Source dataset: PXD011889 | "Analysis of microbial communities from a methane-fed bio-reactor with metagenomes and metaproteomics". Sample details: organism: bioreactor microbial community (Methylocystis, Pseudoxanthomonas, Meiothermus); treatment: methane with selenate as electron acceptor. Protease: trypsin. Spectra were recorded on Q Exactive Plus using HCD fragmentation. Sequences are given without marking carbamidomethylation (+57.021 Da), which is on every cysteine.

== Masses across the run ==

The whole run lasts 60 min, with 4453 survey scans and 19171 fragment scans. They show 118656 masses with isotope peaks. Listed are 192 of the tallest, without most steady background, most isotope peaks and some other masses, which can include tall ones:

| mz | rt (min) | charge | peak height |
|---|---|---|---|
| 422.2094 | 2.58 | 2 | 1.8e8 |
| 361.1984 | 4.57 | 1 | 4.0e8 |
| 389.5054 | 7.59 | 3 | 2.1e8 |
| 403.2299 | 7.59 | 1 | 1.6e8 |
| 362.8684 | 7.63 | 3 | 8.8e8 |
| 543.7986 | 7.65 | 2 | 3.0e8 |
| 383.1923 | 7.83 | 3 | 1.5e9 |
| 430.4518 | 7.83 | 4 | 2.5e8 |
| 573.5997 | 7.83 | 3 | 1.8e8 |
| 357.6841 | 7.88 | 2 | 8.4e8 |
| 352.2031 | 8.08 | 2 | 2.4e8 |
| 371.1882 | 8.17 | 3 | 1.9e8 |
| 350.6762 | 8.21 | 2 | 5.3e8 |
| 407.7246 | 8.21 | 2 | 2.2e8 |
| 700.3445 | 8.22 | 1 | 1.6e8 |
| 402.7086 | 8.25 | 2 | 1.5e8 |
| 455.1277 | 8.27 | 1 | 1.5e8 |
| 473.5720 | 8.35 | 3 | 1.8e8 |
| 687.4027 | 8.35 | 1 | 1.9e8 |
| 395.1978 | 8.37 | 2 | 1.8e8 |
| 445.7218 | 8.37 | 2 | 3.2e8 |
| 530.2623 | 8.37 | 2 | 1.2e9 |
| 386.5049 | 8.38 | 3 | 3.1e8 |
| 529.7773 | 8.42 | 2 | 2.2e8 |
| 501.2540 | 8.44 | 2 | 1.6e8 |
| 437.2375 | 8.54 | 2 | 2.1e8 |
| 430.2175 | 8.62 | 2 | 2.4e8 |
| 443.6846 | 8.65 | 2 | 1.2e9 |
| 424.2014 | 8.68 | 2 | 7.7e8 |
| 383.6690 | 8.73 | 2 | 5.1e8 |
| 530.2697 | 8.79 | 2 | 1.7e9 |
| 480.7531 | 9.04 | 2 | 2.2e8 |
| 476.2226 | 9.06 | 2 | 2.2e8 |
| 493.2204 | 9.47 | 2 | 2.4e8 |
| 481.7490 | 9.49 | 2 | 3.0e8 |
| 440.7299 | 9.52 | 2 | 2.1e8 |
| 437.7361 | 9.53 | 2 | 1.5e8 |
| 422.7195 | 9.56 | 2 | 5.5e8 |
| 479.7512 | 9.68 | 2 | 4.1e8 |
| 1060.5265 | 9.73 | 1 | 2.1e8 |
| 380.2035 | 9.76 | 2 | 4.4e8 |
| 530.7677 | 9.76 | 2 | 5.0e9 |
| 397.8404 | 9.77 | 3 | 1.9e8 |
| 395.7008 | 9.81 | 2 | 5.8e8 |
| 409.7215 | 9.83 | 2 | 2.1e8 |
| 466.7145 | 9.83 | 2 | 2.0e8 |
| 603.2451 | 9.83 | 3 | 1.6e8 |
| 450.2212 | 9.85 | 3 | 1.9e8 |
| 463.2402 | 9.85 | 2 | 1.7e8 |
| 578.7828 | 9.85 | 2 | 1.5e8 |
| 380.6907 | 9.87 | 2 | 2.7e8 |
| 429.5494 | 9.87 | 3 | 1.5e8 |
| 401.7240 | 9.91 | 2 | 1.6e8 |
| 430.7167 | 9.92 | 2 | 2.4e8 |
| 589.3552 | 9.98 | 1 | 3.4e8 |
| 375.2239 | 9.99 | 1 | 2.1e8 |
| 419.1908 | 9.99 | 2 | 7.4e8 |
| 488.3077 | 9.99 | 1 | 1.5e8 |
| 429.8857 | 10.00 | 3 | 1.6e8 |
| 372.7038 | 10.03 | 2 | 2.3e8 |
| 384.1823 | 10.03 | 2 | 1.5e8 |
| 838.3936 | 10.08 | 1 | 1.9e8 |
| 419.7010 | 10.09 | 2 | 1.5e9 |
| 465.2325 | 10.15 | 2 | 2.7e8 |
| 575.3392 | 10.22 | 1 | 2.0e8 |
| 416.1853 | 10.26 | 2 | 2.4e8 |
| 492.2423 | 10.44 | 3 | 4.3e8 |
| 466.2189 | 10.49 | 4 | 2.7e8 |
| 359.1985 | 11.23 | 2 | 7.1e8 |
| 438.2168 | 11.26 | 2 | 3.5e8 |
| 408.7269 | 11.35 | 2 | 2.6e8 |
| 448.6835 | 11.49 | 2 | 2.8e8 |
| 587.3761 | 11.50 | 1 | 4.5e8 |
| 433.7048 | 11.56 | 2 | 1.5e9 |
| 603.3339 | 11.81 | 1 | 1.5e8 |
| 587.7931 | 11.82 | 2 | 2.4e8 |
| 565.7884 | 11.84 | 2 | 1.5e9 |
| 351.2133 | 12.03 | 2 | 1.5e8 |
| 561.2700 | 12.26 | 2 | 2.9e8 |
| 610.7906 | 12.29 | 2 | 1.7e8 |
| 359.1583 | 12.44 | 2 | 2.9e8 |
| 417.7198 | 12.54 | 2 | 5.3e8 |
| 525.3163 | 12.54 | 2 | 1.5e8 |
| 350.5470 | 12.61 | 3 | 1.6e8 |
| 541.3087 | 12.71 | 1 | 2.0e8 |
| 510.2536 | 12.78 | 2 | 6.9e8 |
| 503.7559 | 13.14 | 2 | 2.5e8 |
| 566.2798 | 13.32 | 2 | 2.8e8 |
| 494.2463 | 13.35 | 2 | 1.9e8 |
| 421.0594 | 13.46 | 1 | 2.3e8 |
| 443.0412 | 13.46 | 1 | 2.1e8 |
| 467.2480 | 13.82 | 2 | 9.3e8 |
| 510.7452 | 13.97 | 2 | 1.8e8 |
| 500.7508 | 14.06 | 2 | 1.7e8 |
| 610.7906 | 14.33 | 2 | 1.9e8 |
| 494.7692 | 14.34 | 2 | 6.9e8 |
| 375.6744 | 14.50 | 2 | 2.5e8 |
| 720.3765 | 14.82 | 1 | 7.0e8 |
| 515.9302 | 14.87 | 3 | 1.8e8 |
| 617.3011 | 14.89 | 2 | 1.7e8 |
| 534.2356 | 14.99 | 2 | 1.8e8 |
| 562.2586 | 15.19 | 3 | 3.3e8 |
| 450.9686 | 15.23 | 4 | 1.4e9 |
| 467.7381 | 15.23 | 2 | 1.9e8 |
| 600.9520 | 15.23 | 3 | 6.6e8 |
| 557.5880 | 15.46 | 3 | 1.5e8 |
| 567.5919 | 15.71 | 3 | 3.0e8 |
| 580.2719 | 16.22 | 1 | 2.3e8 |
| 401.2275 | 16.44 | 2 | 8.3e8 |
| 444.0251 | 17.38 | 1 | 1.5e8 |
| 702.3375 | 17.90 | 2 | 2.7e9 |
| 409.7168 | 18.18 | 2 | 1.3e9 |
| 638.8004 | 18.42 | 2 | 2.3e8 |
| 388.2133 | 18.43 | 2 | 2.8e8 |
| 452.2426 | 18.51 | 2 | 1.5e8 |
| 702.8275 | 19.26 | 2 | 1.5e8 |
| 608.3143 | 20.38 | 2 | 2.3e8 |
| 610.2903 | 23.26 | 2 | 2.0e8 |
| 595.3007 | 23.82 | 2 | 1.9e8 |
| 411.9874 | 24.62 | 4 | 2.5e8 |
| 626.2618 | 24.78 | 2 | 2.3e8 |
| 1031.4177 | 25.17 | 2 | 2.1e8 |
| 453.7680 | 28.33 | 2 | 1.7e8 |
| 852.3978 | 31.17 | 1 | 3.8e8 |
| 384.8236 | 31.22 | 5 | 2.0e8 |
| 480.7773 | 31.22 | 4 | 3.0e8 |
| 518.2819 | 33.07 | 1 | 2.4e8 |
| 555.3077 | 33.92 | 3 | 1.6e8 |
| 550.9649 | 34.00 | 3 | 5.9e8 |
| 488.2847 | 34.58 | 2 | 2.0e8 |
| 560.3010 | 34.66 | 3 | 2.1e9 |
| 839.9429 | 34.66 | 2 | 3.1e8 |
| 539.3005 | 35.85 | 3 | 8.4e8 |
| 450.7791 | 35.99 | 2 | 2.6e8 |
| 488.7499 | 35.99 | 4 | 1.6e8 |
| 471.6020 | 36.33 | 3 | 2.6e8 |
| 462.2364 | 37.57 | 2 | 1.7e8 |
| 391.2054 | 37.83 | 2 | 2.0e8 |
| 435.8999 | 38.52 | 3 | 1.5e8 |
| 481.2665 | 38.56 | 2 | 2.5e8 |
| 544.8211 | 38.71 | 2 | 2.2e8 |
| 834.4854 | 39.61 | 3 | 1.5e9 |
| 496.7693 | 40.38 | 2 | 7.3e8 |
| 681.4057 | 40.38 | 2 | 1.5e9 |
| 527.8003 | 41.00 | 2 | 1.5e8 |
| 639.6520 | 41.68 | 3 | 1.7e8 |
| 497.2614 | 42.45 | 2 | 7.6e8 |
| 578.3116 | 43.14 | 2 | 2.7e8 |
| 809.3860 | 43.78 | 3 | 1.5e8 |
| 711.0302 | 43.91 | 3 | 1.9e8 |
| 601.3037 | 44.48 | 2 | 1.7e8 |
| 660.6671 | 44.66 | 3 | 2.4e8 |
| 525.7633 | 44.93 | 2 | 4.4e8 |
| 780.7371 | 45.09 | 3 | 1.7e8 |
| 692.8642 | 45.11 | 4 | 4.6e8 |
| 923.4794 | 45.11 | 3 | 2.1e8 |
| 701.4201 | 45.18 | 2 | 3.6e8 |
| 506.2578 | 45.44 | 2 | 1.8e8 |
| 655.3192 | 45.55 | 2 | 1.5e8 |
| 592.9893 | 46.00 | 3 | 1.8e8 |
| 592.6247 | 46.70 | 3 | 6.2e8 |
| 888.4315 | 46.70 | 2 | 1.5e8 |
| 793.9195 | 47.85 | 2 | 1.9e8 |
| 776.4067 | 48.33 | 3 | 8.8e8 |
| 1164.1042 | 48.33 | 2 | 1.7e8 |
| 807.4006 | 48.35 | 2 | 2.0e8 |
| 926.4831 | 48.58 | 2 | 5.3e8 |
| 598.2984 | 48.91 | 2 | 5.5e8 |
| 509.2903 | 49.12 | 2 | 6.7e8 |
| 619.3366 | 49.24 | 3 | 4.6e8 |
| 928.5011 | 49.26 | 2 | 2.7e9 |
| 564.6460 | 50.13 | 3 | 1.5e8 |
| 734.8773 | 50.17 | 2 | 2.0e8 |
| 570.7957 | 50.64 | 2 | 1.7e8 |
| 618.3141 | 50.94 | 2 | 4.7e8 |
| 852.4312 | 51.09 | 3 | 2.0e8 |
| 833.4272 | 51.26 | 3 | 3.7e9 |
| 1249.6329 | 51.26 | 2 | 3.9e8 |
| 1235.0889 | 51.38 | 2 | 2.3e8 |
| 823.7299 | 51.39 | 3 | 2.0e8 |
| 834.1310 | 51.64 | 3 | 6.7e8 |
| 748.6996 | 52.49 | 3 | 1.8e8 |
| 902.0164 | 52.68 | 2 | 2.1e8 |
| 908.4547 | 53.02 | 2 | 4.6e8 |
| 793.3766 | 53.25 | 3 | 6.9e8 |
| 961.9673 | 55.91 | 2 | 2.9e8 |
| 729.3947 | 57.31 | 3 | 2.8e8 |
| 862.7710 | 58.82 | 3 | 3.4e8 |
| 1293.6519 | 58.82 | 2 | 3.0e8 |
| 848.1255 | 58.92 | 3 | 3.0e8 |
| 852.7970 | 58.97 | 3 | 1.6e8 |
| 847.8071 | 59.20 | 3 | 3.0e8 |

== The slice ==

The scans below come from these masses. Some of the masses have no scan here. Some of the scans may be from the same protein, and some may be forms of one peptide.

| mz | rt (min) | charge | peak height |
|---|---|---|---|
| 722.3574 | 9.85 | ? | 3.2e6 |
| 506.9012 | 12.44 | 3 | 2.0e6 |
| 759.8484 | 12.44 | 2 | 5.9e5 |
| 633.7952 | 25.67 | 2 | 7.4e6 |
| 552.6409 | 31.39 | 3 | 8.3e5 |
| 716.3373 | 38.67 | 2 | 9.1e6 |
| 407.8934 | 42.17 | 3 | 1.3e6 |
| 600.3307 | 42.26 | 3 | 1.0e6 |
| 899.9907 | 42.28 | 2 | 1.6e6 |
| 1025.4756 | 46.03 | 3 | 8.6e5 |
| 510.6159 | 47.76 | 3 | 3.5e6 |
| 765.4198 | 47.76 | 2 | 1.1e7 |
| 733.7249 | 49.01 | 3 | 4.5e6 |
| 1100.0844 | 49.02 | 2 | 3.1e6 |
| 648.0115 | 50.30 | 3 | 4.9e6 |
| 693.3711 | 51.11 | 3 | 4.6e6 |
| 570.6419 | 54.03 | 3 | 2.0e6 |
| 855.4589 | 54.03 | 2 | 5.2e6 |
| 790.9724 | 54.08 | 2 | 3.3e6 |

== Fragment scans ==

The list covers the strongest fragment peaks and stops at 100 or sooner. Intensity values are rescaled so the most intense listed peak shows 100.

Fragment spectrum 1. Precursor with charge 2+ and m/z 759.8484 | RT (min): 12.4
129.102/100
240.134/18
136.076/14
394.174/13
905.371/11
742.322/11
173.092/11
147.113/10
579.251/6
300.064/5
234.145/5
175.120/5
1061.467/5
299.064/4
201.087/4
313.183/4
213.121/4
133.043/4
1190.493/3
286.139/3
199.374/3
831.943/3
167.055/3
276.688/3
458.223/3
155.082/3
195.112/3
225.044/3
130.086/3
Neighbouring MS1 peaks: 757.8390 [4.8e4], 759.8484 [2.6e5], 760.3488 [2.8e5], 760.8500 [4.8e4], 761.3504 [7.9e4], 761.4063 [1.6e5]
Likeliest peptide: AEKEGVYYGQCSK (0.99)
Ion assignments:
  129.102 y1-H2O+
  130.086 y1-NH3+
  133.043 imm(C(cam))
  136.076 imm(Y)
  147.113 y1+
  173.092 a2+
  201.087 b2+
  234.145 y2+
  286.139 internal EGV
  394.174 y3+
  458.223 b4+
  579.251 y5+
  742.322 y6+
  905.371 y7+
  1061.467 y9+
  1190.493 y10+

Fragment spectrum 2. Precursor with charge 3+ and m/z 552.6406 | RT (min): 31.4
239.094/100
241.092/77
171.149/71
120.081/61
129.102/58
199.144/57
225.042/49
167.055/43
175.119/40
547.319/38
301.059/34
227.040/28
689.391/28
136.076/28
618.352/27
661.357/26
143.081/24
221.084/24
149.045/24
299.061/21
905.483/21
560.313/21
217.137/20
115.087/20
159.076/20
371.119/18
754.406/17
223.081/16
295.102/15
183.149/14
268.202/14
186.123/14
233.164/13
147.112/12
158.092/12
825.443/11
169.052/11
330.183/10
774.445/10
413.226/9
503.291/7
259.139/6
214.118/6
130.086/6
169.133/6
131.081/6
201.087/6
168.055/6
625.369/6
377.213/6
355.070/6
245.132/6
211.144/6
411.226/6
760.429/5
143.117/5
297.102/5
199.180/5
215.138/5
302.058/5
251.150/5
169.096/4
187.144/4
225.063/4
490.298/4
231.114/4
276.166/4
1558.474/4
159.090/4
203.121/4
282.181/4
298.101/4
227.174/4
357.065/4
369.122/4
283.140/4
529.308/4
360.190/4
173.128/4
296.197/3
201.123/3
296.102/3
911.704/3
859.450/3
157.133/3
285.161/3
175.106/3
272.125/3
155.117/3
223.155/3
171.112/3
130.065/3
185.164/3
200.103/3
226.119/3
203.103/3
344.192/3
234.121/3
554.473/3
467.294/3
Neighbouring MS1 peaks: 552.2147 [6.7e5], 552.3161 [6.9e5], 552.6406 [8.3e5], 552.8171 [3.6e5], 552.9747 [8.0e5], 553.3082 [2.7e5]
Likeliest peptide: ASGKPLAEAAAGAGVQTR via the M+1 peak (0.75) / none of these (0.25)
Ion assignments:
  131.081 a2+
  158.092 y1-NH3+
  159.076 b2+
  175.119 y1+
  259.139 y2-NH3+
  276.166 y2+
  344.192 b4+
  413.226 b9++
  503.291 y4+
  560.313 y5+
  625.369 b7+
  754.406 b8+
  825.443 b9+

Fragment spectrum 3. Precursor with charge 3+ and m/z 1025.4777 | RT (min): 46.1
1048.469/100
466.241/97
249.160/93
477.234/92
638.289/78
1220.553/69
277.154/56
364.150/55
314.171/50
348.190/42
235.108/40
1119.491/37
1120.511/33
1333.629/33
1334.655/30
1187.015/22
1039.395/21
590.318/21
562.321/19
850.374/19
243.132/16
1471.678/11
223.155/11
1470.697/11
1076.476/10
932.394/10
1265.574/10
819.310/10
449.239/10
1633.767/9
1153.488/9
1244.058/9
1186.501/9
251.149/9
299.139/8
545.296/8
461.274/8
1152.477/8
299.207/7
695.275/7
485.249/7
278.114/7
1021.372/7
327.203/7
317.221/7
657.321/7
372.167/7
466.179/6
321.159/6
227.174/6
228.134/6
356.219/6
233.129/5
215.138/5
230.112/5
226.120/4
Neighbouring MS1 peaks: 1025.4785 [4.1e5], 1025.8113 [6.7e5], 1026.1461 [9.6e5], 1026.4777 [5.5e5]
Likeliest peptide: unassigned

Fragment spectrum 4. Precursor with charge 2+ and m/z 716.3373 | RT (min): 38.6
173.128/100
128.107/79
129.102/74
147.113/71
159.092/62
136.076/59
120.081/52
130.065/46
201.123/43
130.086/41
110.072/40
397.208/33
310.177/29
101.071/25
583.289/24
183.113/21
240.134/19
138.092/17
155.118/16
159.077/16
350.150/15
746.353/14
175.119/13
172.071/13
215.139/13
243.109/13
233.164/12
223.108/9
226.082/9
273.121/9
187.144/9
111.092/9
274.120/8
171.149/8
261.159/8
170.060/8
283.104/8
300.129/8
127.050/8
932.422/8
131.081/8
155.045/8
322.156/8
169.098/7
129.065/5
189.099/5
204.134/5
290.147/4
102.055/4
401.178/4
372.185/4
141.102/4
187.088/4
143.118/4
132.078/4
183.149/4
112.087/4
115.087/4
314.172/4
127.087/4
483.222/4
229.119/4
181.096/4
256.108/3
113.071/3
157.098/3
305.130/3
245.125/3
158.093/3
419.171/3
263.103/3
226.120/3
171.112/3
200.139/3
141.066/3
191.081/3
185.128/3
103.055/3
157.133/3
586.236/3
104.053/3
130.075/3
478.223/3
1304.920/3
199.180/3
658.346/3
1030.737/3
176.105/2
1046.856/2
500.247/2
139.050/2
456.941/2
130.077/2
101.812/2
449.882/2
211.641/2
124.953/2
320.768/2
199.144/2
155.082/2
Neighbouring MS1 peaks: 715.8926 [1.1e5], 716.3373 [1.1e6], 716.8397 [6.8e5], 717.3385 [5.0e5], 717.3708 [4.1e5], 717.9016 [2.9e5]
Likeliest peptide: VTGNQWYWSYK (0.99)
Ion assignments:
  101.071 imm(Q)
  129.102 y1-H2O+
  130.086 y1-NH3+
  131.081 internal TG-CO
  136.076 imm(Y)
  141.066 internal TG-H2O
  147.113 y1+
  159.077 internal TG
  159.092 imm(W)
  172.071 internal GN
  173.128 a2+
  183.113 b2-H2O+
  201.123 b2+
  240.134 b3-H2O+
  243.109 internal NQ
  256.108 internal WS-H2O
  273.121 internal TGN
  274.120 internal WS
  300.129 internal GNQ
  310.177 y2+
  322.156 internal WY-CO
  350.150 internal WY
  372.185 b4+
  397.208 y3+
  401.178 internal TGNQ
  483.222 b5-NH3+
  500.247 b5+
  583.289 y4+
  746.353 y5+
  932.422 y6+

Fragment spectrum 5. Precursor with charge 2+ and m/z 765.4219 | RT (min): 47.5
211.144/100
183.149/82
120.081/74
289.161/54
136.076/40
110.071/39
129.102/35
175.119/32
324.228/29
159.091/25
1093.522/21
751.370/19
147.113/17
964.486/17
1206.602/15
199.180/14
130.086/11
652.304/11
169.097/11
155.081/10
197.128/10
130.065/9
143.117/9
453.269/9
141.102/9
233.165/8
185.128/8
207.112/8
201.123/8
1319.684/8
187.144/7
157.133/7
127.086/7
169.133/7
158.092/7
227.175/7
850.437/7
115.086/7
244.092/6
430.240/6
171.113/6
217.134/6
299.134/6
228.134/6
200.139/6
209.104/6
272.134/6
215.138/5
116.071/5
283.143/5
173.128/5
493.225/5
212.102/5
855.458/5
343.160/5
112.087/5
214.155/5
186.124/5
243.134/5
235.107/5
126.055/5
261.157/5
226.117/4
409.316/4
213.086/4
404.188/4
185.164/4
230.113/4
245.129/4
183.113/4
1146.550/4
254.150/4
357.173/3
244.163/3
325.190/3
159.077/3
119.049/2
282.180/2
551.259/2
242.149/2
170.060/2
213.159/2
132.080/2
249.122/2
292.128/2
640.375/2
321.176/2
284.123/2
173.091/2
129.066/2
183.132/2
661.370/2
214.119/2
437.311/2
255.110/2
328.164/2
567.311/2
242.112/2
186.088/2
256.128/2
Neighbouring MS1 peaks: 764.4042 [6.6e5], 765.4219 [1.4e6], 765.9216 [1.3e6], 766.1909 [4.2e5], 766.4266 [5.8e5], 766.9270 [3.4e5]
Likeliest peptide: IPLIENVVTFDNR (0.99)
Ion assignments:
  112.087 imm(R-NH3)
  120.081 imm(F)
  158.092 y1-NH3+
  173.128 internal VT-CO
  175.119 y1+
  183.113 internal VT-H2O
  183.149 a2+
  186.124 internal NV-CO
  199.180 internal LI-CO
  201.123 internal VT
  211.144 b2+
  214.119 internal NV
  215.138 internal IE-CO
  227.175 internal LI
  243.134 internal IE
  244.092 internal EN
  249.122 internal TF
  272.134 y2-NH3+
  289.161 y2+
  324.228 b3+
  343.160 internal ENV
  357.173 internal IEN
  404.188 y3+
  409.316 a4+
  437.311 b4+
  453.269 internal PLIE
  551.259 y4+
  567.311 internal PLIEN
  652.304 y5+
  751.370 y6+
  850.437 y7+
  964.486 y8+
  1093.522 y9+
  1206.602 y10+
  1319.684 y11+

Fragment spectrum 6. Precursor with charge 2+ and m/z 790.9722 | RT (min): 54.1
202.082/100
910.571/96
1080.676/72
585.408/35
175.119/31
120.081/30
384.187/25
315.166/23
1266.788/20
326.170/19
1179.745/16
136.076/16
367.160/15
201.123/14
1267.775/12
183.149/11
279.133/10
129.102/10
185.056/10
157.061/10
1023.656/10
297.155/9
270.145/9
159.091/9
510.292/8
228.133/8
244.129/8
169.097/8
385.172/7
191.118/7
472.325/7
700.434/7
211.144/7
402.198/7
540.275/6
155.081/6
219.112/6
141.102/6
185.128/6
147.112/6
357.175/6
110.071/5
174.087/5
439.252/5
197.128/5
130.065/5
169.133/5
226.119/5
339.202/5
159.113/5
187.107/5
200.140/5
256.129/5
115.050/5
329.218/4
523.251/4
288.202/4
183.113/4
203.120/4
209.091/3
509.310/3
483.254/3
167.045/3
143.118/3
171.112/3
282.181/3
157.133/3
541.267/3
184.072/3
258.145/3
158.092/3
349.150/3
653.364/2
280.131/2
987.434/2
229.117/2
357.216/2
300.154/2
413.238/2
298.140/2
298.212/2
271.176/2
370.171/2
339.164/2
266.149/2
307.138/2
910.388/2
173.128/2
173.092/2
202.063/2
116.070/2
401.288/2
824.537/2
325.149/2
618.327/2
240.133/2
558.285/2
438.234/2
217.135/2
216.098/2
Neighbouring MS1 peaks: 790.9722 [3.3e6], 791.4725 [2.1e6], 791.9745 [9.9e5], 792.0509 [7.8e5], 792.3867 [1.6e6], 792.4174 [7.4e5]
Likeliest peptide: SNLSVGLPIDIALLR (0.99)
Ion assignments:
  143.118 internal GL-CO
  157.133 internal IA-CO
  158.092 y1-NH3+
  159.113 internal SV-CO
  169.097 internal SV-H2O
  171.112 internal GL
  173.128 internal LS-CO
  174.087 a2+
  175.119 y1+
  183.113 internal LS-H2O
  183.149 internal LP-CO
  184.072 b2-H2O+
  185.056 b2-NH3+
  185.128 internal IA
  187.107 internal SV
  200.140 internal NL-CO
  201.123 internal LS
  202.082 b2+
  211.144 internal LP
  226.119 internal SVG-H2O
  228.133 internal NL
  229.117 internal ID
  244.129 internal SVG
  271.176 y2-NH3+
  288.202 y2+
  297.155 b3-H2O+
  298.140 b3-NH3+
  298.212 internal IAL
  300.154 internal DIA
  315.166 b3+
  326.170 internal PID
  384.187 b4-H2O+
  385.172 b4-NH3+
  401.288 y3+
  402.198 b4+
  413.238 internal IDIA
  439.252 internal LPID
  472.325 y4+
  483.254 b5-H2O+
  510.292 internal PIDIA
  540.275 b6-H2O+
  541.267 b6-NH3+
  558.285 b6+
  585.408 y5+
  653.364 b7-H2O+
  700.434 y6+
  910.571 y8+
  1023.656 y9+
  1080.676 y10+
  1179.745 y11+
  1266.788 y12+

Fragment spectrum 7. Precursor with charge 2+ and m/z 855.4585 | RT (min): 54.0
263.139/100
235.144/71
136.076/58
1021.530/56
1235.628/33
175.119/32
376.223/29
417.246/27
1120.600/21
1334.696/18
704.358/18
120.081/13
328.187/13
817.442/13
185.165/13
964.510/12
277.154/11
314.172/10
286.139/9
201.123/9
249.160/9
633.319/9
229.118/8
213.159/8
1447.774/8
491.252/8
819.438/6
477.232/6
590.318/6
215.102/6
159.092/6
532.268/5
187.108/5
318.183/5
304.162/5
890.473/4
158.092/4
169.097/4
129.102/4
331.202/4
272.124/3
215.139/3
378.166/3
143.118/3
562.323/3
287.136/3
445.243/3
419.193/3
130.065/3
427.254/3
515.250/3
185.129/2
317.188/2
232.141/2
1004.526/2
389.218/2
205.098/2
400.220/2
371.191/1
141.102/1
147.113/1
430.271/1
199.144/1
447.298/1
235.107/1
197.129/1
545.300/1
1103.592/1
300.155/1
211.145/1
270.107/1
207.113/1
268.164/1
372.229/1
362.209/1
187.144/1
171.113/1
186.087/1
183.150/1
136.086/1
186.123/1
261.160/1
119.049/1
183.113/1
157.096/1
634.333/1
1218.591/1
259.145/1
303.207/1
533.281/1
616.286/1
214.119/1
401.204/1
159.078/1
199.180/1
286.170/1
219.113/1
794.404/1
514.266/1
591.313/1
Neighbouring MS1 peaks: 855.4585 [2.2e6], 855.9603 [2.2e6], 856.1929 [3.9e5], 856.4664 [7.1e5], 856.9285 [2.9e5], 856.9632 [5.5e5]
Likeliest peptide: VYVLDVGFLATDLER (0.99)
Ion assignments:
  120.081 imm(F)
  129.102 internal VG-CO
  136.076 imm(Y)
  157.096 internal VG
  158.092 y1-NH3+
  175.119 y1+
  185.129 internal LA
  185.165 internal VL-CO
  187.108 internal DV-CO
  201.123 internal LD-CO
  205.098 internal GF
  213.159 internal VL
  215.102 internal DV
  229.118 internal LD
  235.144 a2+
  261.160 internal FL
  263.139 b2+
  272.124 internal DVG
  287.136 y2-NH3+
  304.162 y2+
  318.183 internal GFL
  328.187 internal VLD
  362.209 b3+
  376.223 internal YVL
  389.218 internal GFLA
  400.220 y3-NH3+
  401.204 internal LATD
  417.246 y3+
  419.193 internal DVGF
  427.254 internal VLDV
  491.252 internal YVLD
  514.266 y4-H2O+
  515.250 y4-NH3+
  532.268 y4+
  562.323 a5+
  590.318 b5+
  633.319 y5+
  704.358 y6+
  817.442 y7+
  964.510 y8+
  1021.530 y9+
  1120.600 y10+
  1218.591 y11-NH3+
  1235.628 y11+
  1447.774 y13+

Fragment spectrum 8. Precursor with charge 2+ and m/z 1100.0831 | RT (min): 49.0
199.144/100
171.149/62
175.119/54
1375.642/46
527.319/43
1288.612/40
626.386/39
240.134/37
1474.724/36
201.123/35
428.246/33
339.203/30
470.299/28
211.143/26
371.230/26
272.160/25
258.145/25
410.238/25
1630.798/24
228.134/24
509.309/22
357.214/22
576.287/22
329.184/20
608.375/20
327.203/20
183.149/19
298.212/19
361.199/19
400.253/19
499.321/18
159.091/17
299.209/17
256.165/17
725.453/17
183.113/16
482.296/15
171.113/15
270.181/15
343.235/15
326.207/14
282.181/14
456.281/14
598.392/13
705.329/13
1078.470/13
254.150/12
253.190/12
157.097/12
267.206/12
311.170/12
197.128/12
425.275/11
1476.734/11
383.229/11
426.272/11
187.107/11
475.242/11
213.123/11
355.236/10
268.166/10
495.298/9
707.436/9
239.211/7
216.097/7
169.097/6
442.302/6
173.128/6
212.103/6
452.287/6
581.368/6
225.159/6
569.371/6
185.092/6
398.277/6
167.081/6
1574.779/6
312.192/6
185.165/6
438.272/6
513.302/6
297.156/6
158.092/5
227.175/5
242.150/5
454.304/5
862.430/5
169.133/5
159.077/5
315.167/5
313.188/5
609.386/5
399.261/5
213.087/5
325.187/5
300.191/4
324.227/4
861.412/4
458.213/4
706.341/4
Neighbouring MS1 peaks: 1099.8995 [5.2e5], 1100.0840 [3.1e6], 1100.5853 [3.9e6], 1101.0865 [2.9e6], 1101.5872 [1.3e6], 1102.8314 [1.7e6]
Likeliest peptide: VVVTGLGVVSPLGCGVETNWR (0.99)
Ion assignments:
  158.092 y1-NH3+
  159.091 imm(W)
  171.149 a2+
  175.119 y1+
  199.144 b2+
  228.134 internal GLG
  240.134 internal VTG-H2O
  254.150 internal TGL-H2O
  256.165 internal GVV
  258.145 internal VTG
  268.166 internal PLG
  270.181 internal LGV
  272.160 internal TGL
  282.181 internal VVT-H2O
  298.212 b3+
  300.191 internal VVT
  327.203 internal GLGV
  329.184 internal TGLG
  357.214 internal VVTG
  361.199 y2+
  371.230 internal VTGL
  383.229 internal VVSP
  399.261 b4+
  438.272 b5-H2O+
  456.281 b5+
  458.213 y3-NH3+
  475.242 y3+
  569.371 b6+
  576.287 y4+
  598.392 a7+
  608.375 b7-H2O+
  626.386 b7+
  705.329 y5+
  707.436 b8-H2O+
  725.453 b8+
  861.412 y7+
  1078.470 y9+
  1288.612 y11+
  1375.642 y12+
  1474.724 y13+
  1630.798 y15+

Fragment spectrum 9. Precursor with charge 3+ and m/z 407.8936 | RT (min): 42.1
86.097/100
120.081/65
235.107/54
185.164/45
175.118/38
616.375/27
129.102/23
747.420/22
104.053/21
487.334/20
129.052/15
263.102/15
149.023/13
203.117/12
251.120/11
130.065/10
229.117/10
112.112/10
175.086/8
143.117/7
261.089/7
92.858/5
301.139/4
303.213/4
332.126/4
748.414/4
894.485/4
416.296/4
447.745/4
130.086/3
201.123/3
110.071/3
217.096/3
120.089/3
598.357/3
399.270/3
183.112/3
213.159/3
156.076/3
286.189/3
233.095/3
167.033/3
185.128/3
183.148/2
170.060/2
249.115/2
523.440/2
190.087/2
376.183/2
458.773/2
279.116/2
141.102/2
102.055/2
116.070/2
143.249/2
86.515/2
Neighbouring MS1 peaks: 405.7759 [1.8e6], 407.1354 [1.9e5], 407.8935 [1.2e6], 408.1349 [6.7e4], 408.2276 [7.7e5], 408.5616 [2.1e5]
Likeliest peptide: VLDFMEALKR (0.99)
Ion assignments:
  86.097 imm(L/I)
  102.055 imm(E)
  104.053 imm(M)
  120.081 imm(F)
  175.118 y1+
  185.128 internal AL
  185.164 a2+
  201.123 internal LD-CO
  213.159 b2+
  229.117 internal LD
  233.095 internal ME-CO
  235.107 internal DF-CO
  251.120 internal FM-CO
  261.089 internal ME
  263.102 internal DF
  279.116 internal FM
  286.189 y2-NH3+
  303.213 y2+
  332.126 internal MEA
  376.183 internal LDF
  399.270 y3-NH3+
  416.296 y3+
  447.745 y7++
  487.334 y4+
  616.375 y5+
  747.420 y6+
  894.485 y7+

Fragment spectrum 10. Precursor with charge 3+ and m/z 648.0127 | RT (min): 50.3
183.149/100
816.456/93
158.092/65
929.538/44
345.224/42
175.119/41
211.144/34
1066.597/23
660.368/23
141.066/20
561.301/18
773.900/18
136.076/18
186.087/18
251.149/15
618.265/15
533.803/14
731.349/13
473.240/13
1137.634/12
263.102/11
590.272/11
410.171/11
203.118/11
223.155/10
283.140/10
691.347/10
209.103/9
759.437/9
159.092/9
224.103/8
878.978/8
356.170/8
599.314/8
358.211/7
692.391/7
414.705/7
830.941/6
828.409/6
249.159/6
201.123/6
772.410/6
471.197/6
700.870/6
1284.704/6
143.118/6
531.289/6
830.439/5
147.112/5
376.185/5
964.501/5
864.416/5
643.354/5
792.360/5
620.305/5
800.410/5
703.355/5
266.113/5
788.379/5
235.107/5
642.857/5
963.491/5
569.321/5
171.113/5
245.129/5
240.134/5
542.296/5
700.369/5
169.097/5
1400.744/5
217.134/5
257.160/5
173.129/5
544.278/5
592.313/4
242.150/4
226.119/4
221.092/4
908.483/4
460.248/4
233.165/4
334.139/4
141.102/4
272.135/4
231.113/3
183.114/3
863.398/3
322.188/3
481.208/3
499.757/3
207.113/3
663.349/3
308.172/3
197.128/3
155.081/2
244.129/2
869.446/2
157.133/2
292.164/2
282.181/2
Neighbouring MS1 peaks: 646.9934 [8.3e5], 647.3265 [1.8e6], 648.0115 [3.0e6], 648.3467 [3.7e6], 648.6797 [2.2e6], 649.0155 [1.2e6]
Likeliest peptide: NAPIFDFAHVGIVTDAVR (0.99)
Ion assignments:
  158.092 a2+
  175.119 y1+
  186.087 b2+
  257.160 y2-NH3+
  266.113 b3-NH3+
  282.181 internal API
  283.140 b3+
  308.172 internal AHV
  334.139 internal DFA
  345.224 y3+
  356.170 internal FAH
  358.211 internal PIF
  376.185 internal IFD
  410.171 internal FDF
  460.248 y4+
  471.197 internal DFAH
  473.240 internal PIFD
  481.208 internal FDFA
  533.803 y10++
  544.278 y5-NH3+
  561.301 y5+
  569.321 y11++
  620.305 internal PIFDF
  642.857 y12++
  643.354 y12++ iso1
  660.368 y6+
  691.347 internal PIFDFA
  700.369 y13++
  700.870 y13++ iso1
  773.900 y14++
  830.439 y15++
  830.941 y15++ iso1
  878.978 y16++
  929.538 y9+
  1066.597 y10+
  1137.634 y11+
  1284.704 y12+

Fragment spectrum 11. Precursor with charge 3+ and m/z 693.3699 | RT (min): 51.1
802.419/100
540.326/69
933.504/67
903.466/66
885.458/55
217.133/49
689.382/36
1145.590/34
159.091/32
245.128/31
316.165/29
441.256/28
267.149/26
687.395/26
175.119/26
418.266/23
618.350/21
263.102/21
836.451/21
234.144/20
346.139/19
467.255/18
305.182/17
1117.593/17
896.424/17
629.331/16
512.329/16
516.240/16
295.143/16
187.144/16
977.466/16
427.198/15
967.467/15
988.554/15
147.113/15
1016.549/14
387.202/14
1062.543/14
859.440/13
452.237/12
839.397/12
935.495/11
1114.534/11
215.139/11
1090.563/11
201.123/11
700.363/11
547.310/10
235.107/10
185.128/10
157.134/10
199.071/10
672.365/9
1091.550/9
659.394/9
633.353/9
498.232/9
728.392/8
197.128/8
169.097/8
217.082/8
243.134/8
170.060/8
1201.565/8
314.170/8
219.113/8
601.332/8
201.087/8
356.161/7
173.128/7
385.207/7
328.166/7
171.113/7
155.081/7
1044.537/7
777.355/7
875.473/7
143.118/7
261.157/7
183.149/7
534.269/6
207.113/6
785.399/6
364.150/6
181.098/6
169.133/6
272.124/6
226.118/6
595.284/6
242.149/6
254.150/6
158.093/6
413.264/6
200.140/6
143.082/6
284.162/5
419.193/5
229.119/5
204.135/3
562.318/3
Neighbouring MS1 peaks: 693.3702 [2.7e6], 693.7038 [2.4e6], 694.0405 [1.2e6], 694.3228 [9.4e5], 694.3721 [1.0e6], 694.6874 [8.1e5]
Likeliest peptide: RVNAVFDTIEPFAAELASK (0.99)
Ion assignments:
  143.082 internal AA
  143.118 internal AV-CO
  147.113 y1+
  157.134 internal LA-CO
  171.113 internal AV
  185.128 internal LA
  187.144 internal TI-CO
  197.128 internal TI-H2O
  199.071 internal DT-H2O
  201.087 internal AE
  201.123 y4-NH3++
  215.139 internal TI
  217.082 internal DT
  217.133 internal PF-CO
  219.113 internal FA
  234.144 y2+
  235.107 internal FD-CO
  243.134 internal IE
  245.128 internal PF
  263.102 internal FD
  272.124 internal AAE
  305.182 y3+
  314.170 internal AEL
  316.165 internal PFA
  346.139 internal FDT-H2O
  364.150 internal FDT
  385.207 internal AAEL
  387.202 internal PFAA
  413.264 a4+
  418.266 y4+
  419.193 internal FAAE
  441.256 b4+
  452.237 b8++
  467.255 y9++
  512.329 a5+
  540.326 b5+
  547.310 y5+
  618.350 y6+
  629.331 internal PFAAEL
  659.394 a6+
  687.395 b6+
  689.382 y7+
  785.399 b7-NH3+
  802.419 b7+
  836.451 y8+
  875.473 a8+
  885.458 b8-H2O+
  903.466 b8+
  933.504 y9+
  988.554 a9+
  1016.549 b9+
  1044.537 y10-H2O+
  1062.543 y10+
  1117.593 a10+
  1145.590 b10+

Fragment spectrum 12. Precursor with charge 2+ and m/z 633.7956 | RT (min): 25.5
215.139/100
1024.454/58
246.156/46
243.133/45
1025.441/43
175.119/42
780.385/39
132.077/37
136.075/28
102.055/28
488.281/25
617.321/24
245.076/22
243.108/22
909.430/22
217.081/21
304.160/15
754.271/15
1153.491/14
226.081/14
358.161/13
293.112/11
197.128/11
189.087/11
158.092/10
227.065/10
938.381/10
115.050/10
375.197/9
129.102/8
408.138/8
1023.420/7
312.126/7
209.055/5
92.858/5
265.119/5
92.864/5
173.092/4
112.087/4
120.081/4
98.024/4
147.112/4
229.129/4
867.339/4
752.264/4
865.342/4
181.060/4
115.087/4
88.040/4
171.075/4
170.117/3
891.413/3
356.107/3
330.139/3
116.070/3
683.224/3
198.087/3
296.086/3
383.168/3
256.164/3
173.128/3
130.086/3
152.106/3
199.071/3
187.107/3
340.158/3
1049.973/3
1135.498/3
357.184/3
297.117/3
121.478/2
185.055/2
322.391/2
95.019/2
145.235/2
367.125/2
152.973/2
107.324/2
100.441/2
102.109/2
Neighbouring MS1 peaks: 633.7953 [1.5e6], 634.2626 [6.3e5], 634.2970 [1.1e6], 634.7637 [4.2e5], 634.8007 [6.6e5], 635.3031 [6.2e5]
Likeliest peptide: LEDEYELEAR (0.99)
Ion assignments:
  88.040 imm(D)
  102.055 imm(E)
  112.087 imm(R-NH3)
  136.075 imm(Y)
  158.092 y1-NH3+
  175.119 y1+
  215.139 a2+
  217.081 internal ED-CO
  227.065 internal ED-H2O
  229.129 y2-NH3+
  243.133 b2+
  245.076 internal ED
  246.156 y2+
  265.119 internal EY-CO
  293.112 internal EY
  357.184 y3-H2O+
  358.161 b3+
  375.197 y3+
  408.138 internal DEY
  488.281 y4+
  617.321 y5+
  780.385 y6+
  891.413 y7-H2O+
  909.430 y7+
  1024.454 y8+
  1135.498 y9-H2O+
  1153.491 y9+

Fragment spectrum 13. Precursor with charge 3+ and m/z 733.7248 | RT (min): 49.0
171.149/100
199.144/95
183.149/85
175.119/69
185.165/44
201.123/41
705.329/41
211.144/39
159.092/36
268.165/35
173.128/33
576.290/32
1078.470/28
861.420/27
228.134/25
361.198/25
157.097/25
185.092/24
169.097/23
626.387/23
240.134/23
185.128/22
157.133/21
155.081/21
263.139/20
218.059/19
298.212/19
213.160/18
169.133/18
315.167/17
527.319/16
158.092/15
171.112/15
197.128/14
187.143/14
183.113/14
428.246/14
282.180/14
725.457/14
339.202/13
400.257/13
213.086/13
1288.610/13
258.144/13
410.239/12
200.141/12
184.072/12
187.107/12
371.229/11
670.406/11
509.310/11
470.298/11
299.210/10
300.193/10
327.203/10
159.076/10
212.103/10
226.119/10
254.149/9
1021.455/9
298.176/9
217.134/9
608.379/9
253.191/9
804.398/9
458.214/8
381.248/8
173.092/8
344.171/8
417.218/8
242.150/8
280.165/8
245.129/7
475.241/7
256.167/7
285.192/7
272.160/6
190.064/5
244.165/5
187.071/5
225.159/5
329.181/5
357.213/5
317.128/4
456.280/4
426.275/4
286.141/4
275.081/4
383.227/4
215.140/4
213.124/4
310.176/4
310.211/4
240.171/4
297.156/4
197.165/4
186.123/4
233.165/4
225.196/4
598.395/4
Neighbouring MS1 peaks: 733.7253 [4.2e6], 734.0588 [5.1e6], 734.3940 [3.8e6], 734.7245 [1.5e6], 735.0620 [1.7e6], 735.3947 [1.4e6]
The same neutral mass as scan 8, in a different charge state and at about the same time. Shared peaks include that scan's y1+, y2+, y3+, y4+, y5+, y7+, y9+ and y11+.
Likeliest peptide: VVVTGLGVVSPLGCGVETNWR (0.99)
Ion assignments:
  158.092 y1-NH3+
  159.092 imm(W)
  171.149 a2+
  175.119 y1+
  199.144 b2+
  228.134 internal GLG
  240.134 internal VTG-H2O
  254.149 internal TGL-H2O
  256.167 internal GVV
  258.144 internal VTG
  268.165 internal PLG
  272.160 internal TGL
  275.081 internal GCG
  280.165 internal SPL-H2O
  282.180 internal VVT-H2O
  286.141 internal GVE
  298.176 internal SPL
  298.212 b3+
  300.193 internal VVT
  317.128 internal CGV
  327.203 internal GLGV
  329.181 internal TGLG
  344.171 y2-NH3+
  357.213 internal VVTG
  361.198 y2+
  371.229 internal VTGL
  381.248 b4-H2O+
  383.227 internal VVSP
  456.280 b5+
  458.214 y3-NH3+
  475.241 y3+
  576.290 y4+
  598.395 a7+
  608.379 b7-H2O+
  626.387 b7+
  705.329 y5+
  725.457 b8+
  804.398 y6+
  861.420 y7+
  1021.455 y8+
  1078.470 y9+
  1288.610 y11+

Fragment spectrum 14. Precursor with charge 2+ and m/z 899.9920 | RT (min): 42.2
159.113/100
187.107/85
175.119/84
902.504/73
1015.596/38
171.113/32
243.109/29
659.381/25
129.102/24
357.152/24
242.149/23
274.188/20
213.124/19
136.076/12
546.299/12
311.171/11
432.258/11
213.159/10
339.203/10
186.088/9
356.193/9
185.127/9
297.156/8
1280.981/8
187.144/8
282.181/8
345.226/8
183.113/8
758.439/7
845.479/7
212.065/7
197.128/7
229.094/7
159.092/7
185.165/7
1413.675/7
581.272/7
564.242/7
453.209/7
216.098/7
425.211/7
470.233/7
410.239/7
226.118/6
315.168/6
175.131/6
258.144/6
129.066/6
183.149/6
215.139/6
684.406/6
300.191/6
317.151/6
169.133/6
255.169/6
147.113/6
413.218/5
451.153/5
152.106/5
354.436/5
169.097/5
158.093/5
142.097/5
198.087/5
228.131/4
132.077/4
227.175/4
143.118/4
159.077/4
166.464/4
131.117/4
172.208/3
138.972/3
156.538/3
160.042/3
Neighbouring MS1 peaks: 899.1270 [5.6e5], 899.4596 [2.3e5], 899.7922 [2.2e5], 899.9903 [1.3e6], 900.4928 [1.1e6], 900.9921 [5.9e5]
Likeliest peptide: SVLGANNQLGSVLNSAVR (0.99)
Ion assignments:
  129.066 internal GA
  143.118 internal LG-CO
  158.093 y1-NH3+
  159.077 internal SA
  159.113 a2+
  169.097 b2-H2O+
  171.113 internal LG
  175.119 y1+
  185.165 internal VL-CO
  186.088 internal AN
  187.107 b2+
  213.159 internal VL
  229.094 internal NN
  242.149 internal QL
  243.109 internal NQ
  258.144 internal LGS
  274.188 y2+
  282.181 b3-H2O+
  297.156 internal LNS-H2O
  300.191 b3+
  315.168 internal LNS
  339.203 b4-H2O+
  345.226 y3+
  356.193 internal NQL
  357.152 internal NNQ
  410.239 b5-H2O+
  432.258 y4+
  470.233 internal NNQL
  546.299 y5+
  659.381 y6+
  758.439 y7+
  845.479 y8+
  902.504 y9+
  1015.596 y10+

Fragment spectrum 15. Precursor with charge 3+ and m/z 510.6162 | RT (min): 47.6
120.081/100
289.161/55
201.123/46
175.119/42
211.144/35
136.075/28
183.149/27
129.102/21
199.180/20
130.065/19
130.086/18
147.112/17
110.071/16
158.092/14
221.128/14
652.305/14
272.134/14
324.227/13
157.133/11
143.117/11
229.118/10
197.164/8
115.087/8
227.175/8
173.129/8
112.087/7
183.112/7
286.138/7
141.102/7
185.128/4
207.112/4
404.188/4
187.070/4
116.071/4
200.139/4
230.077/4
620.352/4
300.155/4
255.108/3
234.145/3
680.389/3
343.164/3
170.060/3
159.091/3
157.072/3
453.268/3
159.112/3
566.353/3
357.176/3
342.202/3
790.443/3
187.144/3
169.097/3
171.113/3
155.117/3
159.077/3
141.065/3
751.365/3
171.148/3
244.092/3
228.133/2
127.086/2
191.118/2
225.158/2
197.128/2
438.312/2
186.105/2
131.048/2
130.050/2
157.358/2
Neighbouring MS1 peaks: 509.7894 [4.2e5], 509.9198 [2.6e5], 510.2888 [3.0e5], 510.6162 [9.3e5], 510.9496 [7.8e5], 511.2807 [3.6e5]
The same neutral mass as scan 5, in a different charge state and at about the same time. Shared peaks include that scan's b2+, b3+, y1+, y2+, y3+, y5+ and y6+.
Likeliest peptide: IPLIENVVTFDNR (0.99)
Ion assignments:
  112.087 imm(R-NH3)
  120.081 imm(F)
  158.092 y1-NH3+
  173.129 internal VT-CO
  175.119 y1+
  183.112 internal VT-H2O
  183.149 a2+
  199.180 internal LI-CO
  201.123 internal VT
  211.144 b2+
  227.175 internal LI
  230.077 internal DN
  244.092 internal EN
  272.134 y2-NH3+
  289.161 y2+
  324.227 b3+
  357.176 internal IEN
  404.188 y3+
  453.268 internal PLIE
  566.353 b5+
  652.305 y5+
  751.365 y6+

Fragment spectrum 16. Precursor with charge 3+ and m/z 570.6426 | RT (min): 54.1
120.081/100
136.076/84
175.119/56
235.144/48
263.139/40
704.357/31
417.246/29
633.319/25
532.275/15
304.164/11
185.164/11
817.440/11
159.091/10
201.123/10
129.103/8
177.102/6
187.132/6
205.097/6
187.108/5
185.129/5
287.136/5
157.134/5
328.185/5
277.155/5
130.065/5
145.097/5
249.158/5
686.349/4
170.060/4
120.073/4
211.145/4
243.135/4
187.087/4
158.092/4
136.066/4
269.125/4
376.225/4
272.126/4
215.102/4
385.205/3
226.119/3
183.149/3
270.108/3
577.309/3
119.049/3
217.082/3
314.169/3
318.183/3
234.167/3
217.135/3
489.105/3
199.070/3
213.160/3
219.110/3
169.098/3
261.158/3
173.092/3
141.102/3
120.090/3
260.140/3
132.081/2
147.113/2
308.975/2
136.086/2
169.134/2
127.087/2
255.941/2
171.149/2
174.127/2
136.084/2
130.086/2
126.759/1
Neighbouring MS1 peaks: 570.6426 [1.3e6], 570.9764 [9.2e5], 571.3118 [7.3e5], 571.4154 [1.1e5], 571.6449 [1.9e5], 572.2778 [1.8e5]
The same neutral mass as scan 7, in a different charge state and at about the same time. Shared peaks include that scan's b2+, y1+, y2+, y3+, y4+, y5+, y6+ and y7+.
Likeliest peptide: VYVLDVGFLATDLER (0.99)
Ion assignments:
  120.081 imm(F)
  136.076 imm(Y)
  145.097 internal AT-CO
  157.134 internal LA-CO
  158.092 y1-NH3+
  173.092 internal AT
  175.119 y1+
  177.102 internal GF-CO
  185.129 internal LA
  185.164 internal VL-CO
  187.108 internal DV-CO
  199.070 internal TD-H2O
  205.097 internal GF
  213.160 internal VL
  215.102 internal DV
  217.082 internal TD
  235.144 a2+
  243.135 internal LE
  261.158 internal FL
  263.139 b2+
  272.126 internal DVG
  287.136 y2-NH3+
  304.164 y2+
  318.183 internal GFL
  328.185 internal VLD
  376.225 internal YVL
  385.205 internal LDVG
  417.246 y3+
  532.275 y4+
  633.319 y5+
  686.349 y6-H2O+
  704.357 y6+
  817.440 y7+

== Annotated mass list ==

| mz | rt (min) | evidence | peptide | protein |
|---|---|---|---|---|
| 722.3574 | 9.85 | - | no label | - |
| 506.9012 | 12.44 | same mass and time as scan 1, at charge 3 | AEKEGVYYGQCSK | Cytochrome c oxidase subunit 2 (A0A9W6GWM8) |
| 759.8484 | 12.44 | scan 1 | AEKEGVYYGQCSK | Cytochrome c oxidase subunit 2 (A0A9W6GWM8) |
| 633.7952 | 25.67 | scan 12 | LEDEYELEAR | DUF155 domain-containing protein (A0A9W6GU48) |
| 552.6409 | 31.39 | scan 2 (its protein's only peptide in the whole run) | ASGKPLAEAAAGAGVQTR via the M+1 peak (uncertain) | Parvulin-like PPIase (A0A9W6LS57), if the peptide is right (rests on one peptide) |
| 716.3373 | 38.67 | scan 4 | VTGNQWYWSYK | Cytochrome c oxidase subunit 2 (A0A9W6GWM8) |
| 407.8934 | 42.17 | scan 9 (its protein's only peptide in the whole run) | VLDFMEALKR | Non-homologous end joining protein Ku (A0A9W6LSP7) (rests on one peptide) |
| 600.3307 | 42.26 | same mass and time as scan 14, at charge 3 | SVLGANNQLGSVLNSAVR | Protein HflC (A0A9W6GV47) |
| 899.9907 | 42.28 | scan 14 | SVLGANNQLGSVLNSAVR | Protein HflC (A0A9W6GV47) |
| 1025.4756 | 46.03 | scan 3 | no label | - |
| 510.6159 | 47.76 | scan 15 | IPLIENVVTFDNR | Protein HflC (A0A9W6GV47) |
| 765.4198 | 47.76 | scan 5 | IPLIENVVTFDNR | Protein HflC (A0A9W6GV47) |
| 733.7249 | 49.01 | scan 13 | VVVTGLGVVSPLGCGVETNWR | fabF |
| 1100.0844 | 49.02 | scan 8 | VVVTGLGVVSPLGCGVETNWR | fabF |
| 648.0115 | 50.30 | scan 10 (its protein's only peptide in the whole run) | NAPIFDFAHVGIVTDAVR | Electron transfer flavoprotein subunit alpha/FixB family protein (A0A3G8M913) (rests on one peptide) |
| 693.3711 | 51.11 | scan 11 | RVNAVFDTIEPFAAELASK | DUF155 domain-containing protein (A0A9W6GU48) |
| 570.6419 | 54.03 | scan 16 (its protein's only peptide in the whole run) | VYVLDVGFLATDLER | HupE/UreJ family protein (A0A9W6GS51) (rests on one peptide) |
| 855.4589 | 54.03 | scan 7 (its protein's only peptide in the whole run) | VYVLDVGFLATDLER | HupE/UreJ family protein (A0A9W6GS51) (rests on one peptide) |
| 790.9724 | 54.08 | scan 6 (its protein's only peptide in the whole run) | SNLSVGLPIDIALLR | Peptidase (A0A9W6LRG2) (rests on one peptide) |

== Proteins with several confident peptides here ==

- Scans 1 and 4: 2 peptides of Cytochrome c oxidase subunit 2 (LMG27198_34440, A0A9W6GWM8, Methylocystis echinoides). These scans cover residues 140-150 and 229-241 of its 289 residues.
- Scans 5, 14 and 15: 2 peptides of Protein HflC (LMG27198_26030, A0A9W6GV47, Methylocystis echinoides). These scans cover residues 57-69 and 110-127 of its 307 residues.
- Scans 11 and 12: 2 peptides of DUF155 domain-containing protein (LMG27198_19570, A0A9W6GU48, Methylocystis echinoides). These scans cover residues 140-158 and 208-217 of its 296 residues.